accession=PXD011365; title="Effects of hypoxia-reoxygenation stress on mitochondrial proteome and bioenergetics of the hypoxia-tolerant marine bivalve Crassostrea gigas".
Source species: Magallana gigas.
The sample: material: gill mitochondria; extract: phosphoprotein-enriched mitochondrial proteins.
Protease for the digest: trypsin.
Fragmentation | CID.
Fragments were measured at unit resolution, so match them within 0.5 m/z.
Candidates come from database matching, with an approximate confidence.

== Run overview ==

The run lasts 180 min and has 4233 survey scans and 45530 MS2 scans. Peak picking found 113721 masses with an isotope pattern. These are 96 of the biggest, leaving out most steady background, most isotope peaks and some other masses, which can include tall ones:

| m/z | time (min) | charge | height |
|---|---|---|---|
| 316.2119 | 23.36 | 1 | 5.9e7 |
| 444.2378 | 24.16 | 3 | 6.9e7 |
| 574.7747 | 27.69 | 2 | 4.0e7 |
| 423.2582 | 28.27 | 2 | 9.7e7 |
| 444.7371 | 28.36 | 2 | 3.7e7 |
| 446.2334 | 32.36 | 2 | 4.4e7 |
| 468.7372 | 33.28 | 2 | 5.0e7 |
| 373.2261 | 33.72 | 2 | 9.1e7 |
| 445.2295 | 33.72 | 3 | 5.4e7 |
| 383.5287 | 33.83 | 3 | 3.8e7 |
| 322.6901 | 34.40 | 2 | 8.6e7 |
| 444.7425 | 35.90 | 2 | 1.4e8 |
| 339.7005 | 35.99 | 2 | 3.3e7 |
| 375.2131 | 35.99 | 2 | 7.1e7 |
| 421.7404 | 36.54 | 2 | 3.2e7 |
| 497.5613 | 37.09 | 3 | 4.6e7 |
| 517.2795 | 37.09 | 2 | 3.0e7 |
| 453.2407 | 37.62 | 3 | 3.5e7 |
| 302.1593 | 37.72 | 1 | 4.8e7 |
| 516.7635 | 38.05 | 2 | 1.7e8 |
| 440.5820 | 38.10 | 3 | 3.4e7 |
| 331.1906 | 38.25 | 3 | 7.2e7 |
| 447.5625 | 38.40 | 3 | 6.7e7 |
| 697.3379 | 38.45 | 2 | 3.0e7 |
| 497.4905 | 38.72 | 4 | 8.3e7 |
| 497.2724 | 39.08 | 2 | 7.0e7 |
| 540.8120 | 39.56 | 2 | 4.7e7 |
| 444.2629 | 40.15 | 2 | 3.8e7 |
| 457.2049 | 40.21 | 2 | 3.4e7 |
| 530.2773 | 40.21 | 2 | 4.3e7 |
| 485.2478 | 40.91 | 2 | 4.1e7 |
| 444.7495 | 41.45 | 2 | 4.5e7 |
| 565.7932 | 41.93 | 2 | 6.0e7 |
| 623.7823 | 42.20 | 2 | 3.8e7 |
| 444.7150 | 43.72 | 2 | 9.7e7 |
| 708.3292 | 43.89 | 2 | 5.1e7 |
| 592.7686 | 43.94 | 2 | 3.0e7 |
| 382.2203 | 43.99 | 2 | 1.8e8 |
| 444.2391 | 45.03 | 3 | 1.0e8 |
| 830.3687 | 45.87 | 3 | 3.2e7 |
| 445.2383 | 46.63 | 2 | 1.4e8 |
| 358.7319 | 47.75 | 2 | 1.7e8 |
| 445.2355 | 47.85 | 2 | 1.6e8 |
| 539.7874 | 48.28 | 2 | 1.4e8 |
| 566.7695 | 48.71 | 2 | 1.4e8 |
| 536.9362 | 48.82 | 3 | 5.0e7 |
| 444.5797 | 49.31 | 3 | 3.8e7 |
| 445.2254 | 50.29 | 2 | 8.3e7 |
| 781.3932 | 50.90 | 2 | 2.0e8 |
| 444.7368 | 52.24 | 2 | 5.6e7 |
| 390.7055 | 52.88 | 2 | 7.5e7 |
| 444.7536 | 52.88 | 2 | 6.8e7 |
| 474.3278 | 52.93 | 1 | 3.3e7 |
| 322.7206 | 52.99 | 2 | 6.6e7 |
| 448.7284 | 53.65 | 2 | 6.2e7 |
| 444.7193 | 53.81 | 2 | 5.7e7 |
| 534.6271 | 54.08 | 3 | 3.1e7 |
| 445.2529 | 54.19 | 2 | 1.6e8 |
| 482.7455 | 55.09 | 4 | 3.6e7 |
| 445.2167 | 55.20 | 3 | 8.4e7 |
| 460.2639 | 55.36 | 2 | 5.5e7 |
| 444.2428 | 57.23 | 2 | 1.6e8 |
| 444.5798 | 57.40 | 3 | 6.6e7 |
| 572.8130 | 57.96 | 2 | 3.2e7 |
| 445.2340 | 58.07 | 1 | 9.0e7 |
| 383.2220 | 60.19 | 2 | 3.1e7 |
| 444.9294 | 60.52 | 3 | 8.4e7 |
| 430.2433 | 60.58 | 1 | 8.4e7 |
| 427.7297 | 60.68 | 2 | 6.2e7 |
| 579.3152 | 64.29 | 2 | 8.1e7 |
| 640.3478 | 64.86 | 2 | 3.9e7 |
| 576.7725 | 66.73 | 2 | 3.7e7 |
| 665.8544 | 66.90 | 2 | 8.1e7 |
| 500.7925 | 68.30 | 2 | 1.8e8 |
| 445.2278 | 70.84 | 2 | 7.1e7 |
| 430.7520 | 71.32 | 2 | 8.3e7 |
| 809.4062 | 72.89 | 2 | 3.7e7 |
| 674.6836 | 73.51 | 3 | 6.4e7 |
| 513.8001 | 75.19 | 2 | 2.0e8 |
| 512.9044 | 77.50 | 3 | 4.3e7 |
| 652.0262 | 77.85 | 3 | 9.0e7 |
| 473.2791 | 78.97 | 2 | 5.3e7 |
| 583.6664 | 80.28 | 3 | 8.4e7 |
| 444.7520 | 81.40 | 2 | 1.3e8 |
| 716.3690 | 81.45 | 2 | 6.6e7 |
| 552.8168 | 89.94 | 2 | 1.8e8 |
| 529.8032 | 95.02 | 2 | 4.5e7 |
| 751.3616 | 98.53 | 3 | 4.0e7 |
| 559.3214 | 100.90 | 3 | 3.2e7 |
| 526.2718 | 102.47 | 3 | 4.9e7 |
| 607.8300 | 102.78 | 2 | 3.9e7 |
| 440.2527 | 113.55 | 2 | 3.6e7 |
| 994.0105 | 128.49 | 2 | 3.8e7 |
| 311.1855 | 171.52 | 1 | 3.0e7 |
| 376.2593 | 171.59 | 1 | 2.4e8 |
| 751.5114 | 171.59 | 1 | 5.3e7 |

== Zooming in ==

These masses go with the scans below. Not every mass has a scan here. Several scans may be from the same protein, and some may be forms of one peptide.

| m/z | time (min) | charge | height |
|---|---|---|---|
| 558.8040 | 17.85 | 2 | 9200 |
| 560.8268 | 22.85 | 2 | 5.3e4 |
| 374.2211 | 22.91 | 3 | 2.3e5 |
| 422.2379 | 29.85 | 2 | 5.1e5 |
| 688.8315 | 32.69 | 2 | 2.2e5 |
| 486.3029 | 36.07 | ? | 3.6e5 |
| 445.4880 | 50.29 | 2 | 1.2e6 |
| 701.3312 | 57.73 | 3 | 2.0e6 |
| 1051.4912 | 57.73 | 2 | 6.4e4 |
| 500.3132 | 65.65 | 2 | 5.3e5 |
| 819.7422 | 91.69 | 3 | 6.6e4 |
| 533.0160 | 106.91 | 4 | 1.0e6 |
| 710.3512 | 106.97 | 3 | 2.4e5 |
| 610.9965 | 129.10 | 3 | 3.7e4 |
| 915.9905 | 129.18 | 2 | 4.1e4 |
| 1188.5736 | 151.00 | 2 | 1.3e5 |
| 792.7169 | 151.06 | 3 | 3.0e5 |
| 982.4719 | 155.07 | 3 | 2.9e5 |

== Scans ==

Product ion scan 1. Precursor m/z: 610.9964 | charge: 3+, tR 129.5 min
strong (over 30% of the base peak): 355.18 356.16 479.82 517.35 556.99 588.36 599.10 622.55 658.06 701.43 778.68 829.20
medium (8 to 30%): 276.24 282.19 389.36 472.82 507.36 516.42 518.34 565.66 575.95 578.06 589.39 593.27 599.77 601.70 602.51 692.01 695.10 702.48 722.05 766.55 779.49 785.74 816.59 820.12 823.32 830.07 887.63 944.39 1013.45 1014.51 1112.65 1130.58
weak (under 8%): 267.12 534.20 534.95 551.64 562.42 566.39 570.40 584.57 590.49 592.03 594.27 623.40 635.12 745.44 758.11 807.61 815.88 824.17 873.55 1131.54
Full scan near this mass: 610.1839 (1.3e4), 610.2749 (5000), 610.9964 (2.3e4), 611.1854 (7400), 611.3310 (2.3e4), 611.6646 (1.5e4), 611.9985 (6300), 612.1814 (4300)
What each peak is: 276.24 is y2, 282.19 is b3-H2O, 389.36 is y3, 472.82 is b10^2, 479.82 is y9^2, 516.42 is b11^2, 517.35 is y4, 518.34 is y4 13C, 556.99 is b12-H2O^2, 588.36 is y5, 589.39 is y5 13C, 622.55 is b13^2, 658.06 is b14^2, 692.01 is y14-H2O^2, 701.43 is y6, 702.48 is y6 13C, 722.05 is b15^2, 766.55 is y15^2, 778.68 is b16^2, 815.88 is y16^2, 820.12 is b17-H2O^2, 829.20 is b17^2, 873.55 is b9, 887.63 is y8, 944.39 is b10, 1130.58 is b12, 1131.54 is b12 13C
Possible sequences: {"ISVMGGEQAASVLAQITR": "near certain, 99%"}

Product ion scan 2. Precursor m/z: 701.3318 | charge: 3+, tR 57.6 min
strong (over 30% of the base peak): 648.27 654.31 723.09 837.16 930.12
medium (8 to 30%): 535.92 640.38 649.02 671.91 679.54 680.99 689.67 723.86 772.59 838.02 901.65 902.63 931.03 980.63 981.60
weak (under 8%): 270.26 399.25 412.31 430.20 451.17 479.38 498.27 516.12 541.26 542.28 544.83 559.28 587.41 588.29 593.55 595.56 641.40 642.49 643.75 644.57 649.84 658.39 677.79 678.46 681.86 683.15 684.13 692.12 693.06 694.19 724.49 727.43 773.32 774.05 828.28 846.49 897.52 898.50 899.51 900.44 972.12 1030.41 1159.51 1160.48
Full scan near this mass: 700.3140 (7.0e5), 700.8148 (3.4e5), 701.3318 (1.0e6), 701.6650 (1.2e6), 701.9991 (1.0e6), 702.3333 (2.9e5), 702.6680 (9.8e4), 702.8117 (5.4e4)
What each peak is: 430.20 is b5, 479.38 is y9^2, 535.92 is y10^2, 541.26 is b6-H2O, 559.28 is b6, 640.38 is b7-H2O, 641.40 is b7-H2O 13C, 643.75 is y12^2, 654.31 is y19^3, 658.39 is b7, 671.91 is y20-H2O^3, 679.54 is y13^2, 723.09 is y14^2, 727.43 is b8-H2O, 772.59 is y15^2 or y6, 837.16 is y16^2, 901.65 is y17^2, 930.12 is y18^2, 980.63 is y19^2
Possible sequences: {"AATGEEVSATDLGGAQLHC[+57.0215]SK": "near certain, 99%"}

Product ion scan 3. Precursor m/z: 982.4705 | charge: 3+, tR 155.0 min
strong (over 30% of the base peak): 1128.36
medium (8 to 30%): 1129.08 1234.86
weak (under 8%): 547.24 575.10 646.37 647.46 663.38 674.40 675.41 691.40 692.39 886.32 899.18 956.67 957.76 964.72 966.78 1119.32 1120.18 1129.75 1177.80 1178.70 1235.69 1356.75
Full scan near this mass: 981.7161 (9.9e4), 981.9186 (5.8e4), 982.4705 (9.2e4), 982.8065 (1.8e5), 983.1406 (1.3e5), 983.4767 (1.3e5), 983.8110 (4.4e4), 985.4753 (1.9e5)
What each peak is: 691.40 is b6, 692.39 is b6 13C, 957.76 is y17^2, 1128.36 is y20^2, 1177.80 is y21^2, 1234.86 is y22^2
Possible sequences: {"AYGWNVPDEVQSDWTTLSTAVQNHVK": "toss-up, 60%"}

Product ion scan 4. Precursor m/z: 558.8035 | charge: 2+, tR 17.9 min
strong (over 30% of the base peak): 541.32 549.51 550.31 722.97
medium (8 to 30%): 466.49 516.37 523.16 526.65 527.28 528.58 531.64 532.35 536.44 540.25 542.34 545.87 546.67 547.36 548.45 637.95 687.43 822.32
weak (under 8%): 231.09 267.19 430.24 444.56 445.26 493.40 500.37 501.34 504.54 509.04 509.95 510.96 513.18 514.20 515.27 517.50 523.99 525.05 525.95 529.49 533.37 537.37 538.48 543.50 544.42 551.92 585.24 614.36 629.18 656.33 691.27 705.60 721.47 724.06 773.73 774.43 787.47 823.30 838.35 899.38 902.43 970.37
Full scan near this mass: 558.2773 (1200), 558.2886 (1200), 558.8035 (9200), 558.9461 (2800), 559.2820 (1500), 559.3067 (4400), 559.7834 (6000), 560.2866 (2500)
What each peak is: -
Possible sequences: unknown

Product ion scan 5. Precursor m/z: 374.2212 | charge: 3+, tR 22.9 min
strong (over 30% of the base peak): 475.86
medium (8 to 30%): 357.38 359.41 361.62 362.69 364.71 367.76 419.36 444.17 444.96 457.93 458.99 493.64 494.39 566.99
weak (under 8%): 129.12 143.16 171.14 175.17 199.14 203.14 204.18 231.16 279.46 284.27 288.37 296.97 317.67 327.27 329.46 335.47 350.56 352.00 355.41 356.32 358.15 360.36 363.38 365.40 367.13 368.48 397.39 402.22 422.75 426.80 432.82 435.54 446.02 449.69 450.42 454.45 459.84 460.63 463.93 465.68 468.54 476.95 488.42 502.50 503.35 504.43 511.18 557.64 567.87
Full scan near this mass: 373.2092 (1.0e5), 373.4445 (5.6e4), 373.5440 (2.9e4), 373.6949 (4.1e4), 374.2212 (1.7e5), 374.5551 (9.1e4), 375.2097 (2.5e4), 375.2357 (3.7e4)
What each peak is: 171.14 is b2, 204.18 is y2, 284.27 is b3, 362.69 is y8^2, 397.39 is b4, 419.36 is y9^2, 475.86 is y10^2
Possible sequences: {"AVLIAGHPGTGK": "near certain, 99%"}

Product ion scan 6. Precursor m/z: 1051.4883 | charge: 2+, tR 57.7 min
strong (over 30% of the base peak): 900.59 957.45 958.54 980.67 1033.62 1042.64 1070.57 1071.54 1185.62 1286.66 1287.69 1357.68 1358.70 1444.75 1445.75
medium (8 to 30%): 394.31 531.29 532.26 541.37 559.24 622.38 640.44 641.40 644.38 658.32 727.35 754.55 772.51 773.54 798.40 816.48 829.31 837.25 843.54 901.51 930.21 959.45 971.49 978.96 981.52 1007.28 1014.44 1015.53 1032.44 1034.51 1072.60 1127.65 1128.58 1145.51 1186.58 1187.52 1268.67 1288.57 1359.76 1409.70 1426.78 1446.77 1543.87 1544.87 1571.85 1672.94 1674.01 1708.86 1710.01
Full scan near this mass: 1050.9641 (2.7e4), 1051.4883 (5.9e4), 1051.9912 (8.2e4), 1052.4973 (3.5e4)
Same neutral mass as scan 2, at another charge and at about the same time. Shared peaks include scan 2's b6, b7, y18^2 and y19^2.
What each peak is: 394.31 is y3, 531.29 is y4, 532.26 is y4 13C, 541.37 is b6-H2O, 559.24 is b6, 640.44 is b7-H2O, 641.40 is b7-H2O 13C, 644.38 is y5, 658.32 is b7, 727.35 is b8-H2O, 772.51 is y6, 773.54 is y6 13C, 798.40 is b9-H2O, 816.48 is b9, 843.54 is y7, 900.59 is y8, 930.21 is y18^2, 957.45 is y9, 958.54 is y9 13C, 980.67 is y19^2, 1014.44 is b11-H2O, 1032.44 is b11, 1042.64 is p-H2O^2, 1070.57 is y10, 1071.54 is y10 13C, 1127.65 is b12-H2O, 1128.58 is b12-H2O 13C, 1145.51 is b12, 1185.62 is y11, 1186.58 is y11 13C, 1268.67 is y12-H2O, 1286.66 is y12, 1287.69 is y12 13C, 1357.68 is y13, 1358.70 is y13 13C, 1444.75 is y14, 1445.75 is y14 13C, 1543.87 is y15, 1544.87 is y15 13C, 1571.85 is b17, 1672.94 is y16, 1674.01 is y16 13C, 1708.86 is b18, 1710.01 is b18 13C
Possible sequences: {"AATGEEVSATDLGGAQLHC[+57.0215]SK": "very likely, 90%"}

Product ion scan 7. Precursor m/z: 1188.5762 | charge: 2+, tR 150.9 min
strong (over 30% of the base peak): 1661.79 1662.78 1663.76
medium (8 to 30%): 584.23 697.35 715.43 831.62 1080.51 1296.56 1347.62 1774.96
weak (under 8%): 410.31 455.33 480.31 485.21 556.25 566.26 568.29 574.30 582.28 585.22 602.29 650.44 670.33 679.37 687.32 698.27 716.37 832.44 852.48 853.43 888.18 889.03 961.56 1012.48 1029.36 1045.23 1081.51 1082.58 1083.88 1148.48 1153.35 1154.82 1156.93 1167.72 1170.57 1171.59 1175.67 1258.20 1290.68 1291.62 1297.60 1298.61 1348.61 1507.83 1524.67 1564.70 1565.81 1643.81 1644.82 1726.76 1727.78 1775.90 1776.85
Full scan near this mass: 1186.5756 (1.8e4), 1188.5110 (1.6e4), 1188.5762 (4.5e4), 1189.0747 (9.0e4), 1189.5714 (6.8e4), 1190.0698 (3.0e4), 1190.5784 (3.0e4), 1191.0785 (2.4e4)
What each peak is: 480.31 is y3, 485.21 is b6-H2O, 584.23 is b7-H2O, 585.22 is b7-H2O 13C, 602.29 is b7, 650.44 is y5, 687.32 is a8, 697.35 is b8-H2O, 698.27 is b8-H2O 13C, 715.43 is b8, 716.37 is b8 13C, 831.62 is y15^2, 852.48 is y7, 853.43 is y7 13C, 888.18 is y16^2, 1029.36 is b11, 1045.23 is y20^2, 1080.51 is y9, 1081.51 is y9 13C, 1175.67 is y10-H2O, 1290.68 is y11, 1296.56 is b14, 1297.60 is b14 13C, 1347.62 is y12, 1348.61 is y12 13C, 1524.67 is b16, 1564.70 is y14, 1565.81 is y14 13C, 1643.81 is y15-H2O, 1644.82 is y15-NH3, 1661.79 is y15, 1662.78 is y15 13C, 1726.76 is b18, 1727.78 is b18 13C, 1774.96 is y16, 1775.90 is y16 13C
Possible sequences: {"ESATGGVIPGC[+57.0215]GPLPMSDGLFWK": "near certain, 99%"}

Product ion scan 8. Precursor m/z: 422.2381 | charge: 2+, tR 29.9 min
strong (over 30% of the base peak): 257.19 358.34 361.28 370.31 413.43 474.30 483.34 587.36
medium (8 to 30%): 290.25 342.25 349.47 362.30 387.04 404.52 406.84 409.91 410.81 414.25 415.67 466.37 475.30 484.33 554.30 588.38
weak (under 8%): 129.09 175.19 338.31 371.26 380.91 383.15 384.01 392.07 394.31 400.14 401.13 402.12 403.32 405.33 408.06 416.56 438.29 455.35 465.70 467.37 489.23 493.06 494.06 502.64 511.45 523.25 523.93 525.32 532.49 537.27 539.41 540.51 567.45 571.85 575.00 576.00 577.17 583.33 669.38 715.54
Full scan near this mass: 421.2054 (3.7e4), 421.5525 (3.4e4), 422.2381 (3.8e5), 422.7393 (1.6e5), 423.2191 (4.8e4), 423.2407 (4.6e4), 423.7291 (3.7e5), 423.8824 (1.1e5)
What each peak is: 129.09 is b2, 175.19 is y1, 257.19 is b3, 290.25 is y2, 342.25 is a4, 349.47 is y6-H2O^2, 358.34 is y6^2, 361.28 is y3, 362.30 is y3 13C, 370.31 is b4, 371.26 is b4 13C, 387.04 is y7^2, 413.43 is p-H2O^2, 455.35 is a5, 466.37 is b5-NH3, 467.37 is b5-NH3 13C, 474.30 is y4, 475.30 is y4 13C, 483.34 is b5, 484.33 is b5 13C, 537.27 is b6-NH3, 554.30 is b6, 587.36 is y5, 588.38 is y5 13C, 669.38 is b7, 715.54 is y6
Possible sequences: {"AGQLLADR": "near certain, 99%"}

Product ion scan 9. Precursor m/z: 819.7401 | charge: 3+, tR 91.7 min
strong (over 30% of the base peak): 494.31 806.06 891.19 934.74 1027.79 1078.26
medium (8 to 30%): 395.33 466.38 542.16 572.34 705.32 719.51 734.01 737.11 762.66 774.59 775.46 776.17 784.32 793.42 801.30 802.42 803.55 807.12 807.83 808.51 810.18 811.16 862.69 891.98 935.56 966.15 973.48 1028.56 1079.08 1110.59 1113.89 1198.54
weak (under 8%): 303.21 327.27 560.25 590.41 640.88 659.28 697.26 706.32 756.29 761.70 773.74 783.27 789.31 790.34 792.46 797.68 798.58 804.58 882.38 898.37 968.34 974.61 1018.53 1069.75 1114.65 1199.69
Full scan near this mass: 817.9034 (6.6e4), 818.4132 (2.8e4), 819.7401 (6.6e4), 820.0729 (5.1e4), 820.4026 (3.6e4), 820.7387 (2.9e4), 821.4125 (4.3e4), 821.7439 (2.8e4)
What each peak is: 303.21 is b3, 640.88 is y12^2, 659.28 is b6-H2O, 762.66 is y15^2, 775.46 is y7, 806.06 is y16^2, 862.69 is y17^2, 891.19 is y18^2, 934.74 is y19^2, 973.48 is y9, 974.61 is y9 13C, 1018.53 is y20-H2O^2, 1027.79 is y20^2, 1078.26 is y21^2 or b11, 1110.59 is y10, 1113.89 is y22^2
Possible sequences: {"C[+71.0371]GATWSGLSGSVGIHPTTAEEVVK": "likely, 70%"}

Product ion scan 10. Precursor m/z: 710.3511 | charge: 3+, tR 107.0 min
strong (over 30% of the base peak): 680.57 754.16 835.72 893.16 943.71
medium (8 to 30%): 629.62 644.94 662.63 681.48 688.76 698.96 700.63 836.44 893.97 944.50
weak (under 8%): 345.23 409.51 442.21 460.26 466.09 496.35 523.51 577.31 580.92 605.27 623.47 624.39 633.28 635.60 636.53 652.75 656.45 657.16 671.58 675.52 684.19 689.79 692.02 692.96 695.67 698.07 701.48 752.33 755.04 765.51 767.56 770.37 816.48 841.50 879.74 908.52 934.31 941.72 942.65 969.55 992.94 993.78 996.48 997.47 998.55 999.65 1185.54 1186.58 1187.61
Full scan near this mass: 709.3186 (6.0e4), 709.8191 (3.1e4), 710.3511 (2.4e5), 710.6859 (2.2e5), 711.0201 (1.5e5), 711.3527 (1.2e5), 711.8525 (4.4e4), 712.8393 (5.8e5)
What each peak is: 345.23 is b4, 460.26 is b5, 496.35 is y4, 523.51 is y9^2, 580.92 is y10^2, 623.47 is b6, 624.39 is b6 13C, 629.62 is y16^3, 644.94 is y11^2, 662.63 is y17^3 or y6-H2O, 680.57 is y6, 681.48 is y6 13C, 754.16 is y13^2, 770.37 is b7, 835.72 is y14^2, 841.50 is b8, 893.16 is y15^2, 942.65 is b17^2, 943.71 is y16^2, 969.55 is b9
Possible sequences: {"SGVTDYFAQDDIHALHLAR": "near certain, 99%"}

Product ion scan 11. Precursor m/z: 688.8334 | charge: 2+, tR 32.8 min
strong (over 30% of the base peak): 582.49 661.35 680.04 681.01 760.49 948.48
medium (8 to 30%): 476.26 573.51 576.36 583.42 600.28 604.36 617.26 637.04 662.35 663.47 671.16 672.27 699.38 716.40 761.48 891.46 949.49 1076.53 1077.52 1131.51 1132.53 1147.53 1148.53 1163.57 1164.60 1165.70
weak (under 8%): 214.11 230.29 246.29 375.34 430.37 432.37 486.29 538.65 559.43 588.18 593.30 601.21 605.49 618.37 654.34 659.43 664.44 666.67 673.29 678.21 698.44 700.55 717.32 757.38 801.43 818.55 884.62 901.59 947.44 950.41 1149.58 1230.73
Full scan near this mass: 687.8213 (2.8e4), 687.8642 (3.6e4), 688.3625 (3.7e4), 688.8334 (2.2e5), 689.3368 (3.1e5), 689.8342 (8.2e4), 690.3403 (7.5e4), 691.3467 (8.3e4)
What each peak is: 214.11 is b2, 246.29 is y2, 375.34 is y3, 476.26 is y4, 486.29 is b5, 573.51 is y11-H2O^2, 582.49 is y11^2, 600.28 is b6-NH3, 601.21 is b6-NH3 13C, 604.36 is y5, 617.26 is b6, 618.37 is b6 13C, 661.35 is y6, 662.35 is y6 13C, 680.04 is p-H2O^2, 698.44 is b7-H2O, 699.38 is b7-NH3, 700.55 is b7-NH3 13C, 716.40 is b7, 717.32 is b7 13C, 760.49 is y7, 761.48 is y7 13C, 891.46 is y8, 948.48 is y9, 949.49 is y9 13C, 1076.53 is y10, 1077.52 is y10 13C, 1131.51 is b11, 1132.53 is b11 13C, 1163.57 is y11, 1164.60 is y11 13C
Possible sequences: {"NVSQGMVGQTEAR": "near certain, 99%"}

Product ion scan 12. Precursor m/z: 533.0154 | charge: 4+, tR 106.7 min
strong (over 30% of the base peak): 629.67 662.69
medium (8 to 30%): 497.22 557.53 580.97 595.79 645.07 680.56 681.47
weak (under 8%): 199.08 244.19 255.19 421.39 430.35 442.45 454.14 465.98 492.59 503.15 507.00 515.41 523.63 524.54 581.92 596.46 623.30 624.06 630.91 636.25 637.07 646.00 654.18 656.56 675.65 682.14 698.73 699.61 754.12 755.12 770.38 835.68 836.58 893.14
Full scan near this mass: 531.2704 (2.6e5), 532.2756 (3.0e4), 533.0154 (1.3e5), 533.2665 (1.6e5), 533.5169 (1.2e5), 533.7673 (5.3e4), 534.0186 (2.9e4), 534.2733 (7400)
Same neutral mass as scan 10, in a different charge state and at about the same time. The peaks in common include that scan's b6, y9^2, y10^2, y11^2, y13^2, y14^2 and y16^3.
What each peak is: 244.19 is b3, 430.35 is y11^3, 454.14 is y12^3, 497.22 is y13-H2O^3, 503.15 is y13^3, 523.63 is y9^2, 557.53 is y14^3, 580.97 is y10^2, 595.79 is y15^3, 623.30 is b6, 629.67 is y16^3, 645.07 is y11^2, 662.69 is y17^3, 680.56 is y6 or y12^2, 754.12 is y13^2, 835.68 is y14^2
Possible sequences: {"SGVTDYFAQDDIHALHLAR": "near certain, 99%"}

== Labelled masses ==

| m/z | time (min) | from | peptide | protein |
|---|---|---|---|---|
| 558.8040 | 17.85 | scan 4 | unknown | - |
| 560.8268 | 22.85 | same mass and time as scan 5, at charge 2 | AVLIAGHPGTGK | RuvB-like helicase (K1PV49) |
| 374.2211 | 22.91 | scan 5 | AVLIAGHPGTGK | RuvB-like helicase (K1PV49) |
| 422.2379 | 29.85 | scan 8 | AGQLLADR | thioredoxin-disulfide reductase (NADPH) (A0A8W8JQA9) |
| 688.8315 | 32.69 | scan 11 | NVSQGMVGQTEAR | RuvB-like helicase (K1PV49) |
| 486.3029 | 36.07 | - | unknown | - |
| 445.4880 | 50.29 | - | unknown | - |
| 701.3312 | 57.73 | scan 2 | AATGEEVSATDLGGAQLHC[+57.0215]SK | methylcrotonoyl-CoA carboxylase (A0A8W8P480) |
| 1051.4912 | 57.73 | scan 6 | AATGEEVSATDLGGAQLHC[+57.0215]SK | methylcrotonoyl-CoA carboxylase (A0A8W8P480) |
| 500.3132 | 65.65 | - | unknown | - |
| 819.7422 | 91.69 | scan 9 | C[+71.0371]GATWSGLSGSVGIHPTTAEEVVK (uncertain) | thioredoxin-disulfide reductase (NADPH) (A0A8W8JQA9), if the peptide is right |
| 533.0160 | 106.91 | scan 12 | SGVTDYFAQDDIHALHLAR | methylcrotonoyl-CoA carboxylase (A0A8W8P480) |
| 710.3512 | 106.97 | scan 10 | SGVTDYFAQDDIHALHLAR | methylcrotonoyl-CoA carboxylase (A0A8W8P480) |
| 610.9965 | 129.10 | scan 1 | ISVMGGEQAASVLAQITR | methylcrotonoyl-CoA carboxylase (A0A8W8P480) |
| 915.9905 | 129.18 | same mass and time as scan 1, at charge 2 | ISVMGGEQAASVLAQITR | methylcrotonoyl-CoA carboxylase (A0A8W8P480) |
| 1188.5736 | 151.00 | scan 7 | ESATGGVIPGC[+57.0215]GPLPMSDGLFWK | Uncharacterized protein (A0A8W8LF34) |
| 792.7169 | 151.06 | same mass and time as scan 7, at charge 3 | ESATGGVIPGC[+57.0215]GPLPMSDGLFWK | Uncharacterized protein (A0A8W8LF34) |
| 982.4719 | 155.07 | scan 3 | AYGWNVPDEVQSDWTTLSTAVQNHVK (uncertain) | thioredoxin-disulfide reductase (NADPH) (A0A8W8JQA9), if the peptide is right |

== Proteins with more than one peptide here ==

- Scans 1, 2, 6, 10 and 12: 3 peptides of methylcrotonoyl-CoA carboxylase (A0A8W8P480, Magallana gigas). These scans cover residues 247-286 and 468-485 of its 561 residues.
- Scans 5 and 11: 2 peptides of RuvB-like helicase (CGI_10019470, K1PV49, Magallana gigas). These scans cover residues 51-63 and 82-93 of its 475 residues.